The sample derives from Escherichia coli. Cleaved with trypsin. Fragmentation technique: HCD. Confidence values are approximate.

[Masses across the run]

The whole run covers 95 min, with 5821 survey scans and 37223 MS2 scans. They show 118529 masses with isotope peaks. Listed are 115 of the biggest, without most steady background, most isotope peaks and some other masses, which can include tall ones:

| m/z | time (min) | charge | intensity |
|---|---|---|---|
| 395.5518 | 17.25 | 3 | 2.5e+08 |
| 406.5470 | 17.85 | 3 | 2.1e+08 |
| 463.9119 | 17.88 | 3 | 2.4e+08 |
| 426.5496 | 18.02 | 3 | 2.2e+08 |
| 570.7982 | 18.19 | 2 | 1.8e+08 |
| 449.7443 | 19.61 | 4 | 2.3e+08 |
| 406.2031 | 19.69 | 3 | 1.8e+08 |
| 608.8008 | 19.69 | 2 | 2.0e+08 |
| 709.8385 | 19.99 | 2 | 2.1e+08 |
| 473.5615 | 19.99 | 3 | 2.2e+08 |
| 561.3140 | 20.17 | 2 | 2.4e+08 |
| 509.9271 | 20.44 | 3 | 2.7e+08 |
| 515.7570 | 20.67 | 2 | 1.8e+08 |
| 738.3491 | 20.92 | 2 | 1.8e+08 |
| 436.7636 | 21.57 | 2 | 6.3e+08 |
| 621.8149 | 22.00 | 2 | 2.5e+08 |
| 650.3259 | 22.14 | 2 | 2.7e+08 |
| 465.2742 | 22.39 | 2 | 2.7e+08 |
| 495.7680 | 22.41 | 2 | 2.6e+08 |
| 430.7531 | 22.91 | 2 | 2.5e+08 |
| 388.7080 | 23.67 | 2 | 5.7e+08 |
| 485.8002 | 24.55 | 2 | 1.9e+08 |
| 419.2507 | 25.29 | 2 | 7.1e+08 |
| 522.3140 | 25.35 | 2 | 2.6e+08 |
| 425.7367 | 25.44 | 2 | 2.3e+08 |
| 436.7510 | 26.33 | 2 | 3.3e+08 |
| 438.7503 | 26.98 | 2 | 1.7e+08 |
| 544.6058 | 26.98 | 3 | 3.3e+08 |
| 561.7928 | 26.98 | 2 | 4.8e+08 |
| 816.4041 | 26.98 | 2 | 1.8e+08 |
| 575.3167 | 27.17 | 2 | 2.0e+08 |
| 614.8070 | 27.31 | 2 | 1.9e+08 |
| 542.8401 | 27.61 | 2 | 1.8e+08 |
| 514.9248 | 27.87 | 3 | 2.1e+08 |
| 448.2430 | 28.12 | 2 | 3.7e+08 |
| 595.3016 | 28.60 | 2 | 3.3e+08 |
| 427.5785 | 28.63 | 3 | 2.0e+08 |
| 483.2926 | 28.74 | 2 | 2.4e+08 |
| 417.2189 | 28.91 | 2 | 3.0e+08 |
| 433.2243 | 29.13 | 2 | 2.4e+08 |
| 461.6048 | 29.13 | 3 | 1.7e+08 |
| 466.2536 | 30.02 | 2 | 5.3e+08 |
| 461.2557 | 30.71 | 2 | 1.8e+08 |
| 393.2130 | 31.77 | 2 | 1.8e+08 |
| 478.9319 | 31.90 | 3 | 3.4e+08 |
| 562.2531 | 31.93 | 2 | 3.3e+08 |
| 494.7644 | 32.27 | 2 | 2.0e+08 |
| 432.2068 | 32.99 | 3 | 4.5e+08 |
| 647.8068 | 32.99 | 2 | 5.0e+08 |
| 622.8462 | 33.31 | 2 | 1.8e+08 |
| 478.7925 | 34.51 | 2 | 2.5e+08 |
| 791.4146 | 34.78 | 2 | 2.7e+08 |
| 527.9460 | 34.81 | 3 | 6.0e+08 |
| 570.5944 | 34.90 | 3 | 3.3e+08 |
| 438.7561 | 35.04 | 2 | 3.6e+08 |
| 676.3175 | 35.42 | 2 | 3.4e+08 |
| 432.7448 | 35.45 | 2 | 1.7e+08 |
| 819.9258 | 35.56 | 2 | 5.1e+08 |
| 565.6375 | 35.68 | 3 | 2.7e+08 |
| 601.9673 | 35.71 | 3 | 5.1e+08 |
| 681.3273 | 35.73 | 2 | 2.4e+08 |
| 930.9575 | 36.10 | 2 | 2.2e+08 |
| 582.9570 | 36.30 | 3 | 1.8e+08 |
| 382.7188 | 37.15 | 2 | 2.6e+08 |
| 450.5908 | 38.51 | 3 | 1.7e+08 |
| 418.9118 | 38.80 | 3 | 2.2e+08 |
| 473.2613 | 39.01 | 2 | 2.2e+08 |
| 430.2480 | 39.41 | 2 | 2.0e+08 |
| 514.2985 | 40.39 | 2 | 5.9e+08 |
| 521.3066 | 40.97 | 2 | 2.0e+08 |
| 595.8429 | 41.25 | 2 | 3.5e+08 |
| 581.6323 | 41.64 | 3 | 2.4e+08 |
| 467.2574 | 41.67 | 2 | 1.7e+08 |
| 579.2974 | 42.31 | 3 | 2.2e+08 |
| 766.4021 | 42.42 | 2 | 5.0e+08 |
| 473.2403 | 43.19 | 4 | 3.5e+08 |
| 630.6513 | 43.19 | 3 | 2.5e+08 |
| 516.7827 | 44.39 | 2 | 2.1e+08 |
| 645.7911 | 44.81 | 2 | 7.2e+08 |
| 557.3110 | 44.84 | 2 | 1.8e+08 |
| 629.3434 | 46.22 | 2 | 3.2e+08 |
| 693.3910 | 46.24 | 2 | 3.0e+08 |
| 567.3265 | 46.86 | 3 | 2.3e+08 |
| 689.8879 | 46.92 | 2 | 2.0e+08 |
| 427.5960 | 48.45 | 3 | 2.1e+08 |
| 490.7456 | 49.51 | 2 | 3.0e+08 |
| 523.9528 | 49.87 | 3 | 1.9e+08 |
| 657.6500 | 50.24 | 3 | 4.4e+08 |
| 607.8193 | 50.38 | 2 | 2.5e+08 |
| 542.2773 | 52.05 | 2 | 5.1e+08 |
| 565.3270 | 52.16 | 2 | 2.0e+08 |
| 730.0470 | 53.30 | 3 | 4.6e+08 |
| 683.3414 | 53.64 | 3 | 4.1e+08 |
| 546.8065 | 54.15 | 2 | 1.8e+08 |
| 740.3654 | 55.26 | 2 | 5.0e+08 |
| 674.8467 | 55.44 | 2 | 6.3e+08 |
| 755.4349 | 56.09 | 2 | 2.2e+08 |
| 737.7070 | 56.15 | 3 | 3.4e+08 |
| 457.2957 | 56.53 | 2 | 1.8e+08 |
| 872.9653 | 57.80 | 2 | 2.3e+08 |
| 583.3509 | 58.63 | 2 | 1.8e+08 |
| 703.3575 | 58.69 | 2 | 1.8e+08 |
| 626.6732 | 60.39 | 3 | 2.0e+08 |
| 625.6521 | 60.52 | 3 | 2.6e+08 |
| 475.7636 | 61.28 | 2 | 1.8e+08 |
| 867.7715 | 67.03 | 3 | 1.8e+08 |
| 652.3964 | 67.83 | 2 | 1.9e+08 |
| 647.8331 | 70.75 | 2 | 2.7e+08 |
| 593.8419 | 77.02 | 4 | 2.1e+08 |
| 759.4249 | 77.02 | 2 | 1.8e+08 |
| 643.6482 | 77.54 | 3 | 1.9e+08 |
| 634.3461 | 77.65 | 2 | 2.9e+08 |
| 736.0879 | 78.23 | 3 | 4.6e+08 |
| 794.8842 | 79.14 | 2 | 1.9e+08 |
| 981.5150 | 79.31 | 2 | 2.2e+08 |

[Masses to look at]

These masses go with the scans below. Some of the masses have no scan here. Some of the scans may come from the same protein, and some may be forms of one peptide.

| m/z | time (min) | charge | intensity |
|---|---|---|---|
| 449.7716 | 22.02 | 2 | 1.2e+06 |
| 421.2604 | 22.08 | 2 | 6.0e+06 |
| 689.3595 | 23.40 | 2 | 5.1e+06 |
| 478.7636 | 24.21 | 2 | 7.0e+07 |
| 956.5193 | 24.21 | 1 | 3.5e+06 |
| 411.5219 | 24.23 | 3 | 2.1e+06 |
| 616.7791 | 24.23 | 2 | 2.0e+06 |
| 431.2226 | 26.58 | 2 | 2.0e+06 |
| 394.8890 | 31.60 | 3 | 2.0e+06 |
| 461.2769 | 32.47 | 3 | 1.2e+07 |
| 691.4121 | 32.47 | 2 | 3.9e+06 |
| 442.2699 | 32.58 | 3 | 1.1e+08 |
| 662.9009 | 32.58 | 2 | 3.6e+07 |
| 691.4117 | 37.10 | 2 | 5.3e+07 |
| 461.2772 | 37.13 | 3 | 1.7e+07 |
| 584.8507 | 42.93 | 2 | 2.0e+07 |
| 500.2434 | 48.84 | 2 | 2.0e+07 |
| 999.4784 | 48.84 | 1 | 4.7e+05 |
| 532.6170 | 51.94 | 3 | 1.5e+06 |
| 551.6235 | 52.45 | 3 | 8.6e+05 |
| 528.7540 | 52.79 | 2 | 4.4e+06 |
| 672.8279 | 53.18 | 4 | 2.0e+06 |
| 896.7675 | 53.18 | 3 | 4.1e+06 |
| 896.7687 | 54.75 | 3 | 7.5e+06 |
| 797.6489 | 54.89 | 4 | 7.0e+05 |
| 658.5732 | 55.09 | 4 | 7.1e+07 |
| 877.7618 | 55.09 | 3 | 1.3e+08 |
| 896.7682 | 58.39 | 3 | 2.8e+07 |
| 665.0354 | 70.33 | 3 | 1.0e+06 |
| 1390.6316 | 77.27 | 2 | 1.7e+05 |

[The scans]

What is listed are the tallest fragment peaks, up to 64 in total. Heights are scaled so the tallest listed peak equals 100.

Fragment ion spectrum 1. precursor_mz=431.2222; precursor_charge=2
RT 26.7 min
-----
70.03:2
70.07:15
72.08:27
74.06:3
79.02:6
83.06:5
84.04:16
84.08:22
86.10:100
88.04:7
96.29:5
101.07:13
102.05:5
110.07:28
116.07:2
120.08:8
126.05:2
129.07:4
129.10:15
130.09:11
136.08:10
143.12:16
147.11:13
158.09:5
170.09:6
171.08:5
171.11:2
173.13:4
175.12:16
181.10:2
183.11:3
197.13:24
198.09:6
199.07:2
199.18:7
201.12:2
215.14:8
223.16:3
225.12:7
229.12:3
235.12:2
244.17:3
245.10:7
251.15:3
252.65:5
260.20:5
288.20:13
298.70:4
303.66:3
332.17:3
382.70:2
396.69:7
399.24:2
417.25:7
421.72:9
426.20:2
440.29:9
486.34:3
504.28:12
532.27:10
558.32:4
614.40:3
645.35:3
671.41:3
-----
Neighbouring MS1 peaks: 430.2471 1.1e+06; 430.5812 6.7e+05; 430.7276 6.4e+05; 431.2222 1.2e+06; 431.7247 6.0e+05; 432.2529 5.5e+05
What each peak is:
ion	m/z
y1 +K	147.11
y2 +I	260.20
y4 +PM(ox)	504.28
y4^2	252.65
y1-18	129.10
y1-17	130.09
y4-64	440.29
b2-18	225.12
a1	102.05
a2	215.14
Imm-P	70.07
Imm-E-18	84.04
Imm-K-17	84.08
Imm-L/I	86.10
Imm-D	88.04
Candidates, best first:
1) ELDPM(ox)IK [90%]
From: Formate acetyltransferase 1 (pflB, P09373)

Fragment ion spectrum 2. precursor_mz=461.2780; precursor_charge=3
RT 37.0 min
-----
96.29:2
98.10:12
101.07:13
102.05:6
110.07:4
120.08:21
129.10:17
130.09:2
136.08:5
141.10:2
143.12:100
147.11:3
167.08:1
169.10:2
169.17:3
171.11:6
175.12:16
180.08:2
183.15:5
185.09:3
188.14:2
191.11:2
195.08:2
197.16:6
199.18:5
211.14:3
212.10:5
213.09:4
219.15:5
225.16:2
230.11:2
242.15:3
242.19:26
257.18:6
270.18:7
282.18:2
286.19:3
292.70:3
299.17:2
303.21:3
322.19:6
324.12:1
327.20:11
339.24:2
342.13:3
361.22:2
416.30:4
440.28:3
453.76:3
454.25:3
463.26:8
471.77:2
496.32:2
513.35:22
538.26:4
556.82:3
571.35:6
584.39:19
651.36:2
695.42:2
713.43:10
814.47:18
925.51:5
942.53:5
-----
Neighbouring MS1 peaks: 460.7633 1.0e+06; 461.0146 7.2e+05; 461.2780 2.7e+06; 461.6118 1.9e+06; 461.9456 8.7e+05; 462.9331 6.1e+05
What each peak is:
ion	m/z
y1 +R	175.12
y2 +K	303.21
y3 +L	416.30
y4 +P	513.35
y4^2	257.18
y5 +A	584.39
y5^2	292.70
y6 +E	713.43
y7 +T	814.47
y8 +Q	942.53
y8^2	471.77
y10^2 +GL	556.82
b1 +(cam)-I	171.11
b2 +V	270.18
b3 +G	327.20
b4 +L	440.28
y2-17	286.19
y4-17	496.32
y6-18	695.42
y8-17	925.51
y8-17^2	463.26
a1	143.12
a2	242.19
AP-28 internal	141.10
AP internal	169.10
PL-28 internal	183.15
PL internal	211.14
QT-18 internal	212.10
QT internal	230.11
LQ internal	242.15
APL internal	282.18
GLQ internal	299.17
PLK internal	339.24
Imm-Q	101.07
Imm-E	102.05
Candidates, best first:
1) (cam)-IVGLQTEAPLKR [90%]
From: Formate acetyltransferase 1 (pflB, P09373)

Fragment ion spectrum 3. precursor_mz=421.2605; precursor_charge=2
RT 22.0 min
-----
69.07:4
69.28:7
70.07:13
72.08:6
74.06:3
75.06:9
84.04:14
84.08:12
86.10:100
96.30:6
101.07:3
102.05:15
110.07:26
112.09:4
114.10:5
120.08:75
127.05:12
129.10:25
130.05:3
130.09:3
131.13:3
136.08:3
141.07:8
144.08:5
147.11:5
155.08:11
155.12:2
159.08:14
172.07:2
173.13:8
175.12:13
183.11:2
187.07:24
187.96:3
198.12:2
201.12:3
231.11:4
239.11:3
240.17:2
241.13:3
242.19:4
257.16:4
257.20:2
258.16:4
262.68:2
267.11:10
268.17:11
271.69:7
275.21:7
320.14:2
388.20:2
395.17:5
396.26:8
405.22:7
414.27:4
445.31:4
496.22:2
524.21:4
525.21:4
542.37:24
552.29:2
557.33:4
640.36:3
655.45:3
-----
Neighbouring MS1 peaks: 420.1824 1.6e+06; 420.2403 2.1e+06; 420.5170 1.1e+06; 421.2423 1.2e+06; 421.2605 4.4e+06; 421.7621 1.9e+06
What each peak is:
ion	m/z
y1 +K	147.11
y2 +K	275.21
y4 +GL	445.31
y5 +P	542.37
y5^2	271.69
y6 +I	655.45
b2 +GE	187.07
y1-18	129.10
y1-17	130.09
y2-18	257.20
a2	159.08
IPG internal	268.17
PGLK internal	396.26
Imm-P	70.07
Imm-E-18	84.04
Imm-K-17	84.08
Imm-L/I	86.10
Imm-E	102.05
Candidates, best first:
1) GEIPGLKK [99%]
From: Small ribosomal subunit protein uS14 (rpsN, P0AG61)

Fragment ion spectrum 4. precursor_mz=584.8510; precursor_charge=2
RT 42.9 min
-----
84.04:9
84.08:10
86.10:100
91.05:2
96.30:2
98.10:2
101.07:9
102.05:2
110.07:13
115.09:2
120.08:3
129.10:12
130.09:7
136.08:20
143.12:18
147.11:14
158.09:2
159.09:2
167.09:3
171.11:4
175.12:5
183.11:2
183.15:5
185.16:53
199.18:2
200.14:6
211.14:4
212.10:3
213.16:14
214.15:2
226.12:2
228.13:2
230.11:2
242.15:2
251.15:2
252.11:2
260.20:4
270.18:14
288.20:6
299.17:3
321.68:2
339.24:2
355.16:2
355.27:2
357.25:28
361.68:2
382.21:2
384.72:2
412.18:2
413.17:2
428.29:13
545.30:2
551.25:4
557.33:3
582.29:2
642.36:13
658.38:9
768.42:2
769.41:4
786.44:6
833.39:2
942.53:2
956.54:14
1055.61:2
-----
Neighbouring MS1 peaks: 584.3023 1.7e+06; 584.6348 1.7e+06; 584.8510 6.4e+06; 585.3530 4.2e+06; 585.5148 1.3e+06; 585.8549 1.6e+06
What each peak is:
ion	m/z
y1 +K	147.11
y2 +L	260.20
y3 +P	357.25
y4 +A	428.29
y5 +E	557.33
y6 +T	658.38
y7 +Q	786.44
y9 +GL	956.54
y10 +V	1055.61
b2 +IV	213.16
b3 +G	270.18
y1-18	129.10
y1-17	130.09
y3-18	339.24
y7-18	768.42
y7-17	769.41
y7-18^2	384.72
a2	185.16
GL-28 internal	143.12
GL internal	171.11
PL-28 internal	183.15
PL internal	211.14
QT-18 internal	212.10
LQ-28 internal	214.15
QT internal	230.11
LQ internal	242.15
GLQ internal	299.17
Imm-E-18	84.04
Imm-K-17	84.08
Imm-L/I	86.10
Imm-Q	101.07
Imm-E	102.05
Candidates, best first:
1) IVGLQTEAPLK [99%]
From: Formate acetyltransferase 1 (pflB, P09373)

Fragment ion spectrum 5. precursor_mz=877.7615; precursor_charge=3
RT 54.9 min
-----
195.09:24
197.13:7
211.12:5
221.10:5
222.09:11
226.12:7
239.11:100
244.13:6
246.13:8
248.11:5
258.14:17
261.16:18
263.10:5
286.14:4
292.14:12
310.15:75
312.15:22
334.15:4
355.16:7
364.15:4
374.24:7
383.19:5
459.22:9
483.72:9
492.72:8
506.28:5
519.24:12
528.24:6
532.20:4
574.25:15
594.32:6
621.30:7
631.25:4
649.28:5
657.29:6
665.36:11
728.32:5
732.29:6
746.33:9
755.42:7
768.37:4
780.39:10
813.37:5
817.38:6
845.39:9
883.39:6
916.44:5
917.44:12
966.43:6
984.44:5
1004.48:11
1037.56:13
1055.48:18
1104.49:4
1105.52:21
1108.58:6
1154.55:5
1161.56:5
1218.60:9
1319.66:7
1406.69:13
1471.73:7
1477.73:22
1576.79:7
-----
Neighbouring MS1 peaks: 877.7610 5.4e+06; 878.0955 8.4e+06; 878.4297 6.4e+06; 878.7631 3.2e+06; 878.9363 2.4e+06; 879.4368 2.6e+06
What each peak is:
ion	m/z
y2 +NK	261.16
y3 +I	374.24
y5 +GY	594.32
y6 +A	665.36
y7 +D	780.39
y8 +H	917.44
y8^2	459.22
y9 +S	1004.48
y10 +T	1105.52
y11 +I	1218.60
y12 +T	1319.66
y13 +S	1406.69
y14 +A	1477.73
y15 +V	1576.79
y22^2	1161.56
b2 +TH	239.11
b3 +A	310.15
b5 +PV	506.28
b6 +D	621.30
b7 +F	768.37
b8 +D	883.39
b9 +T	984.44
b9^2	492.72
b10 +A	1055.48
b10^2	528.24
b11 +V	1154.55
y2-17	244.13
b2-18	221.10
b3-18	292.14
b9-18	966.43
b9-18^2	483.72
b10-18^2	519.24
a2	211.12
PV internal	197.13
VAS internal	258.14
DF internal	263.10
PVD internal	312.15
FDT internal	364.15
APVD internal	383.19
PVDFD internal	574.25
Candidates, best first:
1) THAPVDFDTAVASTITSHDAGYINK [99%]
From: Formate acetyltransferase 1 (pflB, P09373)

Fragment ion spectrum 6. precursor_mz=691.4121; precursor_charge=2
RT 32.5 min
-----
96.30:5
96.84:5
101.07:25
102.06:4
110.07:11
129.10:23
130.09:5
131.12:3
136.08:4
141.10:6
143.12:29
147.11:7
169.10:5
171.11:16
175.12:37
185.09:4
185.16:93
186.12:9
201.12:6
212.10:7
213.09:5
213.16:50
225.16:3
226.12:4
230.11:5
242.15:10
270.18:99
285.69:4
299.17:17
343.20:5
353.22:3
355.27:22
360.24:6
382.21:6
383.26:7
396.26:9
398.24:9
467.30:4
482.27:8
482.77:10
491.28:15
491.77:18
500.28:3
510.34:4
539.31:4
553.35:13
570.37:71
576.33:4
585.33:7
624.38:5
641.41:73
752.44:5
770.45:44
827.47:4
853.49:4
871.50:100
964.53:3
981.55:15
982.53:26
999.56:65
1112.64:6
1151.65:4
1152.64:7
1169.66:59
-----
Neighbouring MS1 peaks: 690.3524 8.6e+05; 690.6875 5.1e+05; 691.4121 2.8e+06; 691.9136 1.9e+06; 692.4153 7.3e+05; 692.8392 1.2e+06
Relative to scan 4, the neutral mass is about 213.12 Da heavier. The peaks in common include scan 4's b2 and b3. Moved by the same mass: that scan's y1 to 360.24 (y2 here), y3 to 570.37 (y4 here), y4 to 641.41 (y5 here), y5 to 770.45 (y6 here), y6 to 871.50 (y7 here).
What each peak is:
ion	m/z
y1 +R	175.12
y2 +K(cam)	360.24
y4 +PL	570.37
y5 +A	641.41
y6 +E	770.45
y7 +T	871.50
y8 +Q	999.56
y8^2	500.28
y9 +L	1112.64
y10 +G	1169.66
y10^2	585.33
b2 +IV	213.16
b3 +G	270.18
b4 +L	383.26
y2-17	343.20
y4-17	553.35
y5-17	624.38
y6-18	752.44
y7-18	853.49
y8-18	981.55
y8-17	982.53
y8-18^2	491.28
y8-17^2	491.77
y10-18	1151.65
y10-17	1152.64
y10-18^2	576.33
a2	185.16
a4	355.27
AP-28 internal	141.10
GL-28 internal	143.12
AP internal	169.10
GL internal	171.11
QT-18 internal	212.10
QT internal	230.11
LQ internal	242.15
GLQ internal	299.17
PLK(cam) internal	396.26
VGLQ internal	398.24
APLK(cam) internal	467.30
Imm-Q	101.07
Imm-E	102.06
Candidates, best first:
1) IVGLQTEAPLK(cam)R [90%]
From: Formate acetyltransferase 1 (pflB, P09373)

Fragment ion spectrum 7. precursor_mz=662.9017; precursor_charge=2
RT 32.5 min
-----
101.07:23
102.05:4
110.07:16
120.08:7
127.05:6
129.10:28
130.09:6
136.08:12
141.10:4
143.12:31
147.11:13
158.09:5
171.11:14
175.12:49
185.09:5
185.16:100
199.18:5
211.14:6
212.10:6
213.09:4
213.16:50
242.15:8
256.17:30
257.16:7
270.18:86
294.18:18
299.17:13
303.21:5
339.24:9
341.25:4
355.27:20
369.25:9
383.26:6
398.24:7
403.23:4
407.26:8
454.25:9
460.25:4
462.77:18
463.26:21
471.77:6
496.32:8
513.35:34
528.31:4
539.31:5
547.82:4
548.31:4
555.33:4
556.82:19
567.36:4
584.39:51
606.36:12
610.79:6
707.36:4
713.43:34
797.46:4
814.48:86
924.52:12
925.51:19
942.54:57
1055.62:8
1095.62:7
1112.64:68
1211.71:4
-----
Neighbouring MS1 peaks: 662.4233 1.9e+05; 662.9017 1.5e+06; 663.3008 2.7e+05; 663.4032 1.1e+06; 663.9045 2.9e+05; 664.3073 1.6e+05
Relative to scan 6, the neutral mass is about 57.02 Da lighter. Shared peaks include that scan's b2, b3, b4 and y1. Moved by the same mass: scan 6's y2 to 303.21, y4 to 513.35, y5 to 584.39, y6 to 713.43, y7 to 814.48.
What each peak is:
ion	m/z
y1 +R	175.12
y2 +K	303.21
y4 +PL	513.35
y5 +A	584.39
y6 +E	713.43
y7 +T	814.48
y8 +Q	942.54
y8^2	471.77
y9 +L	1055.62
y9^2	528.31
y10 +G	1112.64
y10^2	556.82
y11 +V	1211.71
y11^2	606.36
b2 +IV	213.16
b3 +G	270.18
b4 +L	383.26
y1-17	158.09
y4-17	496.32
y5-17	567.36
y8-18	924.52
y8-17	925.51
y8-18^2	462.77
y8-17^2	463.26
y10-17	1095.62
y10-18^2	547.82
y10-17^2	548.31
a2	185.16
a4	355.27
GL-28 internal	143.12
GL internal	171.11
PL internal	211.14
LQ internal	242.15
GLQ internal	299.17
PLK internal	339.24
VGLQ internal	398.24
Imm-Q	101.07
Imm-E	102.05
Candidates, best first:
1) IVGLQTEAPLKR [99%]
From: Formate acetyltransferase 1 (pflB, P09373)

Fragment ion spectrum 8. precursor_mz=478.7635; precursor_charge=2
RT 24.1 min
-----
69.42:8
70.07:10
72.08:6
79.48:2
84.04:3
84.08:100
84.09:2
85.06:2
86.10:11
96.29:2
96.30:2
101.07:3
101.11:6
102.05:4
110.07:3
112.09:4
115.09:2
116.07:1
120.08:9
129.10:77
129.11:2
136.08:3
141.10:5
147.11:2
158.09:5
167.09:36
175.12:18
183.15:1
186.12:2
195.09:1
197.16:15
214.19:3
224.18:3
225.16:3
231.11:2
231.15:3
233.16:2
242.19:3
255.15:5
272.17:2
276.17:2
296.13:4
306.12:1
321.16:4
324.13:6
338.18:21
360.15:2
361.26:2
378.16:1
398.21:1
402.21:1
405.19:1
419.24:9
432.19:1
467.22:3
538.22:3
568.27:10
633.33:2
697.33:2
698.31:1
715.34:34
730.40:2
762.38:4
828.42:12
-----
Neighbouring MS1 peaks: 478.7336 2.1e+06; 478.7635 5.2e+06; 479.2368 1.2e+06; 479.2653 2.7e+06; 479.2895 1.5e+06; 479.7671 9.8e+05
What each peak is:
ion	m/z
y1 +R	175.12
y2 +Y	338.18
y3 +E	467.22
y4 +T	568.27
y5 +F	715.34
y6 +I	828.42
b2 +KI	242.19
y1-17	158.09
y2-17	321.16
y5-18	697.33
y5-17	698.31
b2-18	224.18
b2-17	225.16
a1	101.11
a2	214.19
a3	361.26
FTE-18 internal	360.15
FTE internal	378.16
Imm-E-18	84.04
Imm-K-17	84.08
Imm-L/I	86.10
Imm-E	102.05
Imm-R-17	112.09
Imm-F	120.08
Imm-Y	136.08
Candidates, best first:
1) KIFTEYR [99%]
From: Formate acetyltransferase 1 (pflB, P09373)

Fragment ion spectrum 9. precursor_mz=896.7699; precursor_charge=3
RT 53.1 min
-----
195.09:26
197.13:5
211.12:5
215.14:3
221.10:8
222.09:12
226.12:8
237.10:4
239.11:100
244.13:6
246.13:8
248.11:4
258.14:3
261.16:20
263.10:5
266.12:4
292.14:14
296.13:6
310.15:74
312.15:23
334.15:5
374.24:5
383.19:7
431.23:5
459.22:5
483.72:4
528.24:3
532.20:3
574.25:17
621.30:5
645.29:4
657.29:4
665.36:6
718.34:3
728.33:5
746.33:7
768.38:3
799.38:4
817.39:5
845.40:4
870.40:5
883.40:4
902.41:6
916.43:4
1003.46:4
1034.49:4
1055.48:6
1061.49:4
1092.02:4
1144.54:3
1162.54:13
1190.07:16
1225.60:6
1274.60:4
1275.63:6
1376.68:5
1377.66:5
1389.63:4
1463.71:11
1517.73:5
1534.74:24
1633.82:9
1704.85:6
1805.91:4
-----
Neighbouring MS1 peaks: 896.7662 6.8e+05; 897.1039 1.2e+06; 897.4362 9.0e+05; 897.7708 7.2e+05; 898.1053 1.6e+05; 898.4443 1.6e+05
Relative to scan 5, this peptide measures about 57.03 Da heavier. Shared peaks include scan 5's b6, b7, b8, b10, b10^2, y2, y3 and y6. Shifted by that mass: scan 5's y9 to 1061.49, y10 to 1162.54, y11 to 1275.63, y12 to 1376.68, y13 to 1463.71.
What each peak is:
ion	m/z
y2 +NK	261.16
y3 +I	374.24
y6 +AGY	665.36
y9 +SH(cam)D	1061.49
y10 +T	1162.54
y11 +I	1275.63
y12 +T	1376.68
y13 +S	1463.71
y14 +A	1534.74
y15 +V	1633.82
y16 +A	1704.85
y17 +T	1805.91
y19^2 +FD	1034.49
y20^2 +D	1092.02
y22^2 +PV	1190.07
y23^3 +A	817.39
b2 +TH	239.11
b3 +A	310.15
b6 +PVD	621.30
b7 +F	768.38
b8 +D	883.40
b10 +TA	1055.48
b10^2	528.24
y2-17	244.13
y10-18	1144.54
y14-17	1517.73
b2-18	221.10
b3-18	292.14
b9-18^2	483.72
b19-18^2	1003.46
a2	211.12
PV internal	197.13
TI internal	215.14
VAS internal	258.14
DF internal	263.10
PVD internal	312.15
APVD internal	383.19
PVDF internal	459.22
PVDFD internal	574.25
Candidates, best first:
1) THAPVDFDTAVASTITSH(cam)DAGYINK [60%]
2) THAPVDFDTAVASTITSHD(cam)AGYINK [10%]
Same sequence; the site is what is uncertain.
From: Formate acetyltransferase 1 (pflB, P09373), if the peptide is right

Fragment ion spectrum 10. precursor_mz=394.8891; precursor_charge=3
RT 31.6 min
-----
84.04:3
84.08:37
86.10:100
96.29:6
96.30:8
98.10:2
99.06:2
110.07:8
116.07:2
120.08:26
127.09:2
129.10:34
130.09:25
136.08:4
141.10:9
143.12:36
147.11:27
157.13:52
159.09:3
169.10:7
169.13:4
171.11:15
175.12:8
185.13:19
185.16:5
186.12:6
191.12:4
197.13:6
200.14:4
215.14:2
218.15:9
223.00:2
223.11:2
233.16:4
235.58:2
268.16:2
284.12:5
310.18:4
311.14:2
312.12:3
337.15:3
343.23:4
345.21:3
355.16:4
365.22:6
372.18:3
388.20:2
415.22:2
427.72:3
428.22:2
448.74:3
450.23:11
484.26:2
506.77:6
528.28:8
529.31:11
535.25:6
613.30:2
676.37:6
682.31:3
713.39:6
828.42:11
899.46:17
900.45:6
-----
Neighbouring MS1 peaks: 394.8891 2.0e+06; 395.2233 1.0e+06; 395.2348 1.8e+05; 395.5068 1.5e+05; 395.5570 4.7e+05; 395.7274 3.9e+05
What each peak is:
ion	m/z
y1 +K	147.11
y2 +A	218.15
y3 +F	365.22
y4 +Y	528.28
y5 +K(cam)	713.39
y6 +D	828.42
y7 +A	899.46
y7^2	450.23
y8^2 +L	506.77
b2 +VA	171.11
y1-18	129.10
y1-17	130.09
y2-18	200.14
a2	143.12
AL-28 internal	157.13
AL internal	185.13
YF internal	311.14
ADK(cam) internal	372.18
ADK(cam)Y internal	535.25
Imm-K-17	84.08
Imm-L/I	86.10
Imm-F	120.08
Imm-Y	136.08
Candidates, best first:
1) VALADK(cam)YFAK [70%]
From: Small ribosomal subunit protein uS14 (rpsN, P0AG61), if the peptide is right

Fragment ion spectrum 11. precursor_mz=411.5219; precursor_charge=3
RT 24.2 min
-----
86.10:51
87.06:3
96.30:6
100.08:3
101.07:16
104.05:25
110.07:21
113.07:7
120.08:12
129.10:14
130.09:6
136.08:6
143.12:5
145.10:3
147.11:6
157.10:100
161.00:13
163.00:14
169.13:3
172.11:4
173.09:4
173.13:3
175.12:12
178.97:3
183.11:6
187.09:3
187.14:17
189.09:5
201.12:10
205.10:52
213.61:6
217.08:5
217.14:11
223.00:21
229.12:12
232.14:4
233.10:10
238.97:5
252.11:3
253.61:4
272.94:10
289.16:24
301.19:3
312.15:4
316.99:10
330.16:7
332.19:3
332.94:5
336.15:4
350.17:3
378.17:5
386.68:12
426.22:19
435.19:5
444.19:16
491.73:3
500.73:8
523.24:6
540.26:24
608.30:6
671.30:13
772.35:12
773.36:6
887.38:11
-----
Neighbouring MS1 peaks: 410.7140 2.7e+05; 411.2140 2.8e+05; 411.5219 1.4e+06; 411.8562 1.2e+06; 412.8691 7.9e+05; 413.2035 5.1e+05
What each peak is:
ion	m/z
y1 +R	175.12
y2 +G	232.14
y3 +G	289.16
y4 +H	426.22
y4^2	213.61
y5 +N	540.26
y6 +M	671.30
y6^2	336.15
y7 +T	772.35
y7^2	386.68
y8 +D	887.38
y8^2	444.19
y9^2 +L	500.73
b2 +TM	233.10
y5-17	523.24
y7-17^2	378.17
y8-18^2	435.19
y9-18^2	491.73
a2	205.10
DT-28 internal	189.09
LD-28 internal	201.12
DT internal	217.08
LD internal	229.12
NH internal	252.11
LDT-18 internal	312.15
LDT internal	330.16
Imm-L/I	86.10
Imm-N	87.06
Imm-M	104.05
Imm-H	110.07
Candidates, best first:
1) TMLDTMNHGGR [99%]
From: L-threonine 3-dehydrogenase (tdh, Q8XEJ1)

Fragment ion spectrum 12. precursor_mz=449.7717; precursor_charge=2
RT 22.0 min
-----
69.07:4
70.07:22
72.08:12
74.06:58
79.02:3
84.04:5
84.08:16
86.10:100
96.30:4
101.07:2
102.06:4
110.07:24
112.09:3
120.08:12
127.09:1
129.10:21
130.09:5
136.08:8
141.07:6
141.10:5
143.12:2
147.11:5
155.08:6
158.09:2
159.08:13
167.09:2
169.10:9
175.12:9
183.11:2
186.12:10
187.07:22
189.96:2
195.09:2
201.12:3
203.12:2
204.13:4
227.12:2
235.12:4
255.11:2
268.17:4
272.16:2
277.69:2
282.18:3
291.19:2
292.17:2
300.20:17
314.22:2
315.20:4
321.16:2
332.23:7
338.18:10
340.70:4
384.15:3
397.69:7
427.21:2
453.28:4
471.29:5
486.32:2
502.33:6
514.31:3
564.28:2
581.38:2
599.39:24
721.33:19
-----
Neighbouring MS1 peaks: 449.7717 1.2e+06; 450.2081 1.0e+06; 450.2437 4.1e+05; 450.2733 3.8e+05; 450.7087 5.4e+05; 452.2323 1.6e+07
Relative to scan 3, this peptide measures about 57.02 Da heavier. Shared peaks include that scan's b2 and y1. Moved by the same mass, divided by the ion's charge: that scan's y2 to 332.23, y4 to 502.33, y5 to 599.39, y5^2 to 300.20.
What each peak is:
ion	m/z
y1 +K	147.11
y2 +K(cam)	332.23
y4 +GL	502.33
y5 +P	599.39
y5^2	300.20
b2 +GE	187.07
y1-18	129.10
y1-17	130.09
y2-18	314.22
y2-17	315.20
a2	159.08
a3	272.16
PG-28 internal	127.09
PG internal	155.08
IPG internal	268.17
PGLK(cam) internal	453.28
Imm-P	70.07
Imm-E-18	84.04
Imm-K-17	84.08
Imm-L/I	86.10
Imm-E	102.06
Candidates, best first:
1) GEIPGLK(cam)K [75%]
From: Small ribosomal subunit protein uS14 (rpsN, P0AG61), if the peptide is right

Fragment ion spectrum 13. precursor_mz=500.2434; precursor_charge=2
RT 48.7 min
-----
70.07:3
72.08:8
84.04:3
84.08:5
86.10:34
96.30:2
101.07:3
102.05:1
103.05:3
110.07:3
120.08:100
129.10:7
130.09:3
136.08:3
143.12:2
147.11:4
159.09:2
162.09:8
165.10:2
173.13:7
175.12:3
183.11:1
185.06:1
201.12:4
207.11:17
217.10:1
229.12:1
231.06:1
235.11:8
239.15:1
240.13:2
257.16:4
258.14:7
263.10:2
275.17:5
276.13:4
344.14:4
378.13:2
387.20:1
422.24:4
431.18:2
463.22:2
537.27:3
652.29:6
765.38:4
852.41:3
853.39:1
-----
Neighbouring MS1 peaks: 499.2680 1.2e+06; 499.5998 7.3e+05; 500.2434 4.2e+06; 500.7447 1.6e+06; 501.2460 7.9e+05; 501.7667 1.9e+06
What each peak is:
ion	m/z
y1 +K	147.11
y2 +Q	275.17
y3 +F	422.24
y4 +D	537.27
y5 +D	652.29
y6 +I	765.38
y7 +S	852.41
b2 +FS	235.11
b4 +ID	463.22
y1-18	129.10
y1-17	130.09
y2-18	257.16
y2-17	258.14
b2-18	217.10
a2	207.11
SI-28 internal	173.13
SI-18 internal	183.11
SI internal	201.12
ID internal	229.12
DD internal	231.06
DF internal	263.10
FQ internal	276.13
IDD internal	344.14
DDF internal	378.13
SIDD internal	431.18
Imm-Q-17	84.04
Imm-K-17	84.08
Imm-L/I	86.10
Imm-Q	101.07
Imm-F	120.08
Candidates, best first:
1) FSIDDFQK [99%]
From: L-threonine 3-dehydrogenase (tdh, Q8XEJ1)

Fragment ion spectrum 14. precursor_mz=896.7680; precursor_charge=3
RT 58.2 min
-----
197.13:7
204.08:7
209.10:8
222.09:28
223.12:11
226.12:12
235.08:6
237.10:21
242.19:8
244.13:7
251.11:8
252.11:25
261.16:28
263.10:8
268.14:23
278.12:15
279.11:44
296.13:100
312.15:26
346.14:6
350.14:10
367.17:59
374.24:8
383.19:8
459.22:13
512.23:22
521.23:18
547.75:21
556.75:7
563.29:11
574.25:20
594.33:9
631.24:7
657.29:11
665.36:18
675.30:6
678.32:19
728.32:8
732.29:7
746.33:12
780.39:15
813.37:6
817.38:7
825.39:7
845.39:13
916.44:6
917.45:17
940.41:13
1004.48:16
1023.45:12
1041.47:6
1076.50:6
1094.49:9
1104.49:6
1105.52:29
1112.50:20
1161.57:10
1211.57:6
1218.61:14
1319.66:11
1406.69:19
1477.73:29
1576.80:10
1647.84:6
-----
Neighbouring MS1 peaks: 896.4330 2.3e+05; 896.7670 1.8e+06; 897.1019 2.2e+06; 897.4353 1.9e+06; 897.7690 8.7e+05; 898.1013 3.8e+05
Relative to scan 5, this peptide measures about 57.02 Da heavier. Shared peaks include scan 5's y9, y10, y11, y12, y13, y14, y15 and y22^2. Moved by the same mass: that scan's b2 to 296.13, b3 to 367.17, b5 to 563.29, b6 to 678.32, b7 to 825.39.
What each peak is:
ion	m/z
y2 +NK	261.16
y3 +I	374.24
y5 +GY	594.33
y6 +A	665.36
y7 +D	780.39
y8 +H	917.45
y8^2	459.22
y9 +S	1004.48
y10 +T	1105.52
y11 +I	1218.61
y12 +T	1319.66
y13 +S	1406.69
y14 +A	1477.73
y15 +V	1576.80
y16 +A	1647.84
y22^2	1161.57
b2 +(cam)-TH	296.13
b3 +A	367.17
b5 +PV	563.29
b6 +D	678.32
b7 +F	825.39
b8 +D	940.41
b9 +T	1041.47
b9^2	521.23
b10 +A	1112.50
b10^2	556.75
b11 +V	1211.57
b21^2	1076.50
y2-17	244.13
b2-18	278.12
b9-18	1023.45
b9-18^2	512.23
b10-18	1094.49
b10-18^2	547.75
a2	268.14
PV internal	197.13
HA internal	209.10
DF internal	263.10
PVD internal	312.15
APVD internal	383.19
PVDFD internal	574.25
PVDFDT internal	675.30
Candidates, best first:
1) (cam)-THAPVDFDTAVASTITSHDAGYINK [70%]
From: Formate acetyltransferase 1 (pflB, P09373), if the peptide is right

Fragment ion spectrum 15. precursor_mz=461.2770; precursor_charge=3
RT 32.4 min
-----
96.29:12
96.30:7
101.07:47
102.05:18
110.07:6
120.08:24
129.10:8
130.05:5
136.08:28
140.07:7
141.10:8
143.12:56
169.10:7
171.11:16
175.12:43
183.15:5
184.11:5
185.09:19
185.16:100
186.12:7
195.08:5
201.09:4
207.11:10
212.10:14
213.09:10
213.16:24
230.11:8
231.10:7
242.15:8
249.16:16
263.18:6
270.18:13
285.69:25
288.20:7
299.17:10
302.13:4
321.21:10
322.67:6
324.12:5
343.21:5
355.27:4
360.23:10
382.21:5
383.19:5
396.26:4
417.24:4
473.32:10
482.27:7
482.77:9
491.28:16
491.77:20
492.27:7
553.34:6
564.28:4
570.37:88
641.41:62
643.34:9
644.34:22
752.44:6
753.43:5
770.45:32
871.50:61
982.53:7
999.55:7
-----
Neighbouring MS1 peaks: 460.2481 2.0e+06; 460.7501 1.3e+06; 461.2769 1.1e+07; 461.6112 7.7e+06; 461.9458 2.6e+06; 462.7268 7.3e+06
Same neutral mass as scan 6, in a different charge state and at about the same time. The peaks in common include scan 6's b3, y1, y2, y4, y5, y6, y7 and y8.
What each peak is:
ion	m/z
y1 +R	175.12
y2 +K(cam)	360.23
y3 +L	473.32
y4 +P	570.37
y4^2	285.69
y5 +A	641.41
y5^2	321.21
y6 +E	770.45
y7 +T	871.50
y8 +Q	999.55
b2 +IV	213.16
b3 +G	270.18
y2-17	343.21
y4-17	553.34
y6-18	752.44
y6-17	753.43
y8-17	982.53
y8-18^2	491.28
a2	185.16
AP-28 internal	141.10
GL-28 internal	143.12
AP internal	169.10
GL internal	171.11
EA internal	201.09
QT-18 internal	212.10
TE-18 internal	213.09
QT internal	230.11
TE internal	231.10
LQ internal	242.15
GLQ internal	299.17
TEA internal	302.13
PLK(cam) internal	396.26
Imm-Q	101.07
Imm-E	102.05
Candidates, best first:
1) IVGLQTEAPLK(cam)R [90%]
From: Formate acetyltransferase 1 (pflB, P09373)

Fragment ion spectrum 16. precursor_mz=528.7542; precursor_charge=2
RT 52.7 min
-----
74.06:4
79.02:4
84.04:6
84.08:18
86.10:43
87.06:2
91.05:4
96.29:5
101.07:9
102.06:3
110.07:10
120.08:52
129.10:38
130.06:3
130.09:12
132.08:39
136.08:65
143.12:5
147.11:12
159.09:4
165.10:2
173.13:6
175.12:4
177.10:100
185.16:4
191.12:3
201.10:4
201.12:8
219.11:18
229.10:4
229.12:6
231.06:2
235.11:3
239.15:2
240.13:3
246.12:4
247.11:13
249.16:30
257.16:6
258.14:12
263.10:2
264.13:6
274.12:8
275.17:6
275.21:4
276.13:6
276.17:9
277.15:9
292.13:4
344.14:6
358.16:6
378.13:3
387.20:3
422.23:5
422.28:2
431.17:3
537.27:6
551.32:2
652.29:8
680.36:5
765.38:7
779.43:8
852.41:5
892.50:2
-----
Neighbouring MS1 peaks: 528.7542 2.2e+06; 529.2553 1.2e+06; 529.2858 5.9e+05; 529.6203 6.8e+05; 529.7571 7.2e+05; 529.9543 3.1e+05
Relative to scan 13, the neutral mass is about 57.02 Da heavier. Shared peaks include that scan's y1, y2, y4, y5, y6 and y7. Shifted by that mass: scan 13's b2 to 292.13.
What each peak is:
ion	m/z
y1 +K	147.11
y2 +Q	275.17
y4 +DF	537.27
y5 +D	652.29
y6 +I	765.38
y7 +S	852.41
b2 +(cam)-FS	292.13
y1-18	129.10
y1-17	130.09
y2-18	257.16
y2-17	258.14
b2-18	274.12
b3-18	387.20
a1	177.10
a2	264.13
SI-28 internal	173.13
SI internal	201.12
ID internal	229.12
DD internal	231.06
DF-28 internal	235.11
DF internal	263.10
FQ internal	276.13
IDD internal	344.14
DDF internal	378.13
SIDD internal	431.17
Imm-Q-17	84.04
Imm-K-17	84.08
Imm-L/I	86.10
Imm-Q	101.07
Imm-F	120.08
Candidates, best first:
1) (cam)-FSIDDFQK [75%]
From: L-threonine 3-dehydrogenase (tdh, Q8XEJ1), if the peptide is right

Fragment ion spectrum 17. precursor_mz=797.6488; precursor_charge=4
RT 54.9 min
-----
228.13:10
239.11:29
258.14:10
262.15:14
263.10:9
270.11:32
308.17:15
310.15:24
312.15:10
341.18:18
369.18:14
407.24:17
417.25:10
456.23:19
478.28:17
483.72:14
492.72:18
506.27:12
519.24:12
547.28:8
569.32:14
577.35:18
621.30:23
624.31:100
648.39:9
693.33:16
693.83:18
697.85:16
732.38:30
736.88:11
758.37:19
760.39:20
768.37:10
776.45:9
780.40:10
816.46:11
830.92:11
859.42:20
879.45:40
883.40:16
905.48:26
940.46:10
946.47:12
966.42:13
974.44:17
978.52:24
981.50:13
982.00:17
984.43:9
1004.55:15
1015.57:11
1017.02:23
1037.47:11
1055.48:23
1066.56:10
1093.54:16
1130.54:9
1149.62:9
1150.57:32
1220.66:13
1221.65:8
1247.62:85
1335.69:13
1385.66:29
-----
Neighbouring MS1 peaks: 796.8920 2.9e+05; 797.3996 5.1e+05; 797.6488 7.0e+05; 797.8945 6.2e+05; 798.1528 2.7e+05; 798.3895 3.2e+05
What each peak is:
ion	m/z
y10	1221.65
y17^2	982.00
b2 +TH	239.11
b3 +A	310.15
b5 +PV	506.27
b6 +D	621.30
b7 +F	768.37
b8 +D	883.40
b9 +T	984.43
b9^2	492.72
b10 +A	1055.48
y2-18	258.14
y15-17^2	879.45
y20-18^2	1093.54
b9-18	966.42
b9-18^2	483.72
b10-18	1037.47
b10-18^2	519.24
a5	478.28
PVD internal	312.15
Candidates, best first:
1) THAPVDFDTAVASTITSHDAGYINK(cm)QLEK [35%]
From: Formate acetyltransferase 1 (pflB, P09373), if the peptide is right

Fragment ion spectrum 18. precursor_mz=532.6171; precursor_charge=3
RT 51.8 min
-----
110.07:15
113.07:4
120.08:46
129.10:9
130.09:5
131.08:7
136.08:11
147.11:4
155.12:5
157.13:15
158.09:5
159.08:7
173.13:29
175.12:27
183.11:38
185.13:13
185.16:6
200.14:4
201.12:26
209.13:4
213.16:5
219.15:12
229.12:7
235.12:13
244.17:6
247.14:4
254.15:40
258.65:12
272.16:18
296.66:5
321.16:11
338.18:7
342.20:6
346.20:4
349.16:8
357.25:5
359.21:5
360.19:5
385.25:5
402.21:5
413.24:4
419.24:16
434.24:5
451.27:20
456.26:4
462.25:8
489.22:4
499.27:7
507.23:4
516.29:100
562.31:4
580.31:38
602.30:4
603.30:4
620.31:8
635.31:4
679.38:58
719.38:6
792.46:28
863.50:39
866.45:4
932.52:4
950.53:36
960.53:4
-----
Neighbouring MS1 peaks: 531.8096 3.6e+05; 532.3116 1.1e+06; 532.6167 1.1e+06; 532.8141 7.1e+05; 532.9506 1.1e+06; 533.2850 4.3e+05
What each peak is:
ion	m/z
y1 +R	175.12
y3 +PF	419.24
y4 +P	516.29
y4^2	258.65
b2 +GT	159.08
b5 +PHN	507.23
b6 +I	620.31
b7 +V	719.38
b8 +F	866.45
y1-17	158.09
y3-17	402.21
y4-17	499.27
b5-18	489.22
b6-18	602.30
a2	131.08
PHN internal	349.16
PHNI internal	462.25
Imm-H	110.07
Imm-F	120.08
Candidates, best first:
1) GTPHNIVFVDPPFR [99%]
From: Ribosomal RNA small subunit methyltransferase D (rsmD, P0ADX9)
Further peaks fit a co-eluting peptide: LSALVEIYR (2+, m/z 532.31): b2 201.12, b3 272.16, y2 338.18, b4 385.25, y3 451.27, y4 580.31, y5 679.38, y6 792.46, y7 863.50, y8 950.53

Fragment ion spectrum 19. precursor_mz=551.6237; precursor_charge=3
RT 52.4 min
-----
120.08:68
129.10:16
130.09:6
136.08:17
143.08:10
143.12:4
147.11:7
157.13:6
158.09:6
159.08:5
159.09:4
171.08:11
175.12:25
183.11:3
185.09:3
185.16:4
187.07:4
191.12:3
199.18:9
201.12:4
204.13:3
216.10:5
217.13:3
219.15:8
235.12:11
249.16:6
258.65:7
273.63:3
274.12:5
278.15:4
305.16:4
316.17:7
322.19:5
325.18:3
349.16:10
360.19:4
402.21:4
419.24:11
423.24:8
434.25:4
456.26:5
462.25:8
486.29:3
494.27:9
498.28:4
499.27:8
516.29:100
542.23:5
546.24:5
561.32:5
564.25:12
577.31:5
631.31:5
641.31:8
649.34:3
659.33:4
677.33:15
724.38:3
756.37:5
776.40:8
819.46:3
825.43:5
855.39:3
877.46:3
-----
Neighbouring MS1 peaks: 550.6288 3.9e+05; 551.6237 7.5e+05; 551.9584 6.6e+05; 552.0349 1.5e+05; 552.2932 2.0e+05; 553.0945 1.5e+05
Relative to scan 18, this peptide measures about 57.02 Da heavier. The peaks in common include scan 18's y1, y3, y4 and y4^2. Moved by the same mass: scan 18's b2 to 216.10, b5 to 564.25, b6 to 677.33, b7 to 776.40.
What each peak is:
ion	m/z
y1 +R	175.12
y2 +F	322.19
y3 +P	419.24
y4 +P	516.29
y4^2	258.65
y5 +D	631.31
y7 +FV	877.46
b2 +(cam)-GT	216.10
b5 +PHN	564.25
b6 +I	677.33
b7 +V	776.40
y1-17	158.09
y2-17	305.16
y3-17	402.21
y4-18	498.28
y4-17	499.27
b5-18	546.24
b5-18^2	273.63
b6-18	659.33
a6	649.34
PH internal	235.12
PHN internal	349.16
PHNI internal	462.25
PHNIV internal	561.32
Imm-F	120.08
Candidates, best first:
1) (cam)-GTPHNIVFVDPPFR [70%]
From: Ribosomal RNA small subunit methyltransferase D (rsmD, P0ADX9), if the peptide is right

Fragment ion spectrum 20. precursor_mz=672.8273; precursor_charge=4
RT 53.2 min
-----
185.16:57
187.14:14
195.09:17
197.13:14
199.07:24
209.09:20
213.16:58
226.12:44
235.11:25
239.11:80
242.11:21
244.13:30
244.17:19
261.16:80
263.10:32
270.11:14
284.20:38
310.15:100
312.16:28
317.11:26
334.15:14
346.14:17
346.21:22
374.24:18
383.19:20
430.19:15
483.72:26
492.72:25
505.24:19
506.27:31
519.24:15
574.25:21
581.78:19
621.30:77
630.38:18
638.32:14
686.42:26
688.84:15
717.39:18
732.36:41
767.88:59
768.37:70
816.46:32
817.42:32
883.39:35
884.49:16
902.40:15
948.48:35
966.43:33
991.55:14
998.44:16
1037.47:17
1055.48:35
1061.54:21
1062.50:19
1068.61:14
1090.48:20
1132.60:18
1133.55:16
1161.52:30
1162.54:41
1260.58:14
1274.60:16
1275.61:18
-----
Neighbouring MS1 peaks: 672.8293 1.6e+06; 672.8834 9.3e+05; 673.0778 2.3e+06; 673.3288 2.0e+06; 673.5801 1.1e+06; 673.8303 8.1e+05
Relative to scan 5, the neutral mass is about 57.02 Da heavier. Shared peaks include that scan's b5, b6, b7, b8, b9^2, b10, y2 and y3.
What each peak is:
ion	m/z
y2 +NK	261.16
y3 +I	374.24
y10^2	581.78
y11^2 +I	638.32
y12^2 +T	688.84
y13^2 +S	732.36
y14^2 +A	767.88
y15^2 +V	817.42
b2 +TH	239.11
b3 +A	310.15
b5 +PV	506.27
b6 +D	621.30
b7 +F	768.37
b8 +D	883.39
b9^2 +T	492.72
b10 +A	1055.48
y2-17	244.13
b9-18	966.43
b9-18^2	483.72
b10-18	1037.47
b10-18^2	519.24
PV internal	197.13
DF-28 internal	235.11
DF internal	263.10
PVD internal	312.16
APVD internal	383.19
PVDFD internal	574.25
Candidates, best first:
1) THAPVDFDTAVASTITSH(cam)DAGYINK [60%]
2) THAPVDFDTAVASTITSHD(cam)AGYINK [10%]
Same sequence; the site is what is uncertain.
From: Formate acetyltransferase 1 (pflB, P09373), if the peptide is right

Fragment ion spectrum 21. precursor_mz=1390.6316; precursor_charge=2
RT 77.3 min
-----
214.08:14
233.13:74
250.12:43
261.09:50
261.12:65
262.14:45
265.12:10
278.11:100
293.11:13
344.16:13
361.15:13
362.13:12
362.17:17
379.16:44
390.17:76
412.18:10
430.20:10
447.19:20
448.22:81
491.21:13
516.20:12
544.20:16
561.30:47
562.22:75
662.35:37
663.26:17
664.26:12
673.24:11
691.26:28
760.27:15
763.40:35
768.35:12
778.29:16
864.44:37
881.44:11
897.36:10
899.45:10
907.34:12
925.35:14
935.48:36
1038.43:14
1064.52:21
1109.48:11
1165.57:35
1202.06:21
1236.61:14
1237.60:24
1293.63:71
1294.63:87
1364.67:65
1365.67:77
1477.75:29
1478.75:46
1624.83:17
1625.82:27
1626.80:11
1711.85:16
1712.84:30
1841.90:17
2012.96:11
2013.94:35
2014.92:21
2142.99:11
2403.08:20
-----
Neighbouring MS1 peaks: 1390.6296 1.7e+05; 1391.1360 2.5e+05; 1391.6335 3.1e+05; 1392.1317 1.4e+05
What each peak is:
ion	m/z
y2 +DK	262.14
y3 +W	448.22
y4 +L	561.30
y5 +T	662.35
y6 +T	763.40
y7 +T	864.44
y8 +A	935.48
y9 +E	1064.52
y10 +T	1165.57
y11 +A	1236.61
y12 +G	1293.63
y13 +A	1364.67
y14 +L	1477.75
y15 +F	1624.83
y16 +S	1711.85
b2 +NY	278.11
b3 +T	379.16
b2-17	261.09
b3-18	361.15
a2	250.12
PY-28 internal	233.13
PY internal	261.12
YT internal	265.12
YE internal	293.11
YTP-18 internal	344.16
YTP internal	362.17
PYE internal	390.17
PYEG internal	447.19
TPYE internal	491.21
PYEGD internal	562.22
PYEGDE internal	691.26
y12 iso1	1294.63
y13 iso1	1365.67
y14 iso1	1478.75
y15 iso1	1625.82
y16 iso1	1712.84
Candidates, best first:
1) NYTPYEGDESFLAGATEATTTLWDK [99%]
From: Formate acetyltransferase 1 (pflB, P09373)

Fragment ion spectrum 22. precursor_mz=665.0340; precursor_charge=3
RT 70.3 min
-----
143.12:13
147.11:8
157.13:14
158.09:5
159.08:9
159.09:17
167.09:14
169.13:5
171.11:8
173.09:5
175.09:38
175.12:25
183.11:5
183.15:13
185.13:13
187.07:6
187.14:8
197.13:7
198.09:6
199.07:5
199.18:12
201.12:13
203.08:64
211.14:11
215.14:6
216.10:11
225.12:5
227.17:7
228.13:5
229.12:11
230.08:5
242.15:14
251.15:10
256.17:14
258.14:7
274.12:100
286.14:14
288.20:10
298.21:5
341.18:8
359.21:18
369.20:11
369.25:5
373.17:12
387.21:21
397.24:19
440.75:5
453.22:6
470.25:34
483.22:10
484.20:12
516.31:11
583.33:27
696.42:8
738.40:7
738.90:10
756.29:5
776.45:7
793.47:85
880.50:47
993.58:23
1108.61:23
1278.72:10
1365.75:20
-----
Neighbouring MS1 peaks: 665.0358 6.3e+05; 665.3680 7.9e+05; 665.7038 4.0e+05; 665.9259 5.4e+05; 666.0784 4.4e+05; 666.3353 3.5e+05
What each peak is:
ion	m/z
y1 +R	175.12
y2 +H(cam)	369.20
y3 +T	470.25
y4 +I	583.33
y5 +I	696.42
y6 +P	793.47
y6^2	397.24
y7 +S	880.50
y7^2	440.75
y8 +L	993.58
y9 +D	1108.61
y11 +GL	1278.72
y12 +S	1365.75
b2 +MA	203.08
b3 +A	274.12
b4 +L	387.21
y1-17	158.09
y3-17	453.22
y6-17	776.45
y13-18^2	738.40
y13-17^2	738.90
a2	175.09
a4	359.21
GL-28 internal	143.12
AL-28 internal	157.13
GL internal	171.11
LS-18 internal	183.11
PI-28 internal	183.15
AL internal	185.13
IT-28 internal	187.14
IT-18 internal	197.13
QS-18 internal	198.09
LI-28 internal	199.18
LS internal	201.12
PI internal	211.14
IT internal	215.14
QS internal	216.10
LI internal	227.17
LD internal	229.12
IQ internal	242.15
AAL internal	256.17
SGL internal	258.14
GLD internal	286.14
ALI internal	298.21
AALI internal	369.25
SGLD internal	373.17
Candidates, best first:
1) MAALIQSGLDLSPIITH(cam)R [75%]
From: L-threonine 3-dehydrogenase (tdh, Q8XEJ1), if the peptide is right

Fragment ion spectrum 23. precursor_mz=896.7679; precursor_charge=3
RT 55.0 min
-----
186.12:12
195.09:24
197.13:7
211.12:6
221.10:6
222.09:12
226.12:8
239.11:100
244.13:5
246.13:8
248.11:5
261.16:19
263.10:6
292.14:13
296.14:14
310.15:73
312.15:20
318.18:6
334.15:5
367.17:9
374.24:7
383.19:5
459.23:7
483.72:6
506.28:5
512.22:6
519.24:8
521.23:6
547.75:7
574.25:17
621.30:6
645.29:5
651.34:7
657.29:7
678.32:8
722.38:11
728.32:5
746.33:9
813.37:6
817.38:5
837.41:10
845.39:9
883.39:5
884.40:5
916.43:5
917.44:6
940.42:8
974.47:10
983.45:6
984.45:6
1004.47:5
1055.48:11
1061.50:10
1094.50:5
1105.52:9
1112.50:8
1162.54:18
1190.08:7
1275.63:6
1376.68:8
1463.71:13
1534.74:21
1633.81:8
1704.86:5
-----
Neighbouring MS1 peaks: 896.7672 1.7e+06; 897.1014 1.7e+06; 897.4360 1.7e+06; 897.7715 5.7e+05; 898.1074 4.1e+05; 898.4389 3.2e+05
What each peak is: none made
Candidates, best first: no peptide assigned

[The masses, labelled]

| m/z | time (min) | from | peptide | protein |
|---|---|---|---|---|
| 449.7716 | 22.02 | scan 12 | GEIPGLK(cam)K (uncertain) | rpsN, if the peptide is right |
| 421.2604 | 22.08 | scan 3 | GEIPGLKK | rpsN |
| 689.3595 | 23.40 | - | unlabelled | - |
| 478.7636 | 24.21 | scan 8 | KIFTEYR | pflB |
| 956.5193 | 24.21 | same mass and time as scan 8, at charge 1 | KIFTEYR | pflB |
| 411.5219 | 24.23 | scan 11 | TMLDTMNHGGR | tdh |
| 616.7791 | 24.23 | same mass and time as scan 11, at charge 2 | TMLDTMNHGGR | tdh |
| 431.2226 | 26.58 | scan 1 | ELDPM(ox)IK | pflB |
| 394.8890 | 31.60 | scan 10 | VALADK(cam)YFAK (uncertain) | rpsN, if the peptide is right |
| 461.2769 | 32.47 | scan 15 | IVGLQTEAPLK(cam)R | pflB |
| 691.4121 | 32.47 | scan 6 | IVGLQTEAPLK(cam)R | pflB |
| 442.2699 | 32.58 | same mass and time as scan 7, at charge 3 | IVGLQTEAPLKR | pflB |
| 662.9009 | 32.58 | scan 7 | IVGLQTEAPLKR | pflB |
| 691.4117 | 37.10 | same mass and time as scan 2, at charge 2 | (cam)-IVGLQTEAPLKR | pflB |
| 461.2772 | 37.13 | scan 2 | (cam)-IVGLQTEAPLKR | pflB |
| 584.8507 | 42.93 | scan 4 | IVGLQTEAPLK | pflB |
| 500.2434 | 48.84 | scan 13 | FSIDDFQK | tdh |
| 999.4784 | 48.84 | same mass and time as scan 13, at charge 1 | FSIDDFQK | tdh |
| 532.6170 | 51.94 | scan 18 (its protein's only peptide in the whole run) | GTPHNIVFVDPPFR | rsmD (rests on one peptide) |
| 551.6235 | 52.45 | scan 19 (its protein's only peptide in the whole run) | (cam)-GTPHNIVFVDPPFR (uncertain) | rsmD, if the peptide is right (rests on one peptide) |
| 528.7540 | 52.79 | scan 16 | (cam)-FSIDDFQK (uncertain) | tdh, if the peptide is right |
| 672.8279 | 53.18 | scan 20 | THAPVDFDTAVASTITSH(cam)DAGYINK (uncertain) | pflB, if the peptide is right |
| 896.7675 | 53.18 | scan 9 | THAPVDFDTAVASTITSH(cam)DAGYINK (uncertain) | pflB, if the peptide is right |
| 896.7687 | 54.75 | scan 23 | unlabelled | - |
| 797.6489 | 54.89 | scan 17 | THAPVDFDTAVASTITSHDAGYINK(cm)QLEK (only a guess) | pflB, if the peptide is right |
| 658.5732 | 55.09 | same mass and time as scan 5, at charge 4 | THAPVDFDTAVASTITSHDAGYINK | pflB |
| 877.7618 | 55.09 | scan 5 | THAPVDFDTAVASTITSHDAGYINK | pflB |
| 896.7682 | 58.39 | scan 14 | (cam)-THAPVDFDTAVASTITSHDAGYINK (uncertain) | pflB, if the peptide is right |
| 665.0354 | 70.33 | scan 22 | MAALIQSGLDLSPIITH(cam)R (uncertain) | tdh, if the peptide is right |
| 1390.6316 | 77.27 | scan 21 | NYTPYEGDESFLAGATEATTTLWDK | pflB |

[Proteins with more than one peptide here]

- Scans 1, 2, 4, 5, 6, 7, 8, 15 and 21: 6 peptides of Formate acetyltransferase 1 (pflB, P09373). These scans cover residues 33-57, 68-92, 97-108 and 129-142 of its 760 residues. Scans 9, 14, 17 and 20 may belong here too.
- Scans 11 and 13: 2 peptides of L-threonine 3-dehydrogenase (tdh, Q8XEJ1). These scans cover residues 248-258 and 316-323 of its 341 residues. Scans 16 and 22 may belong here too.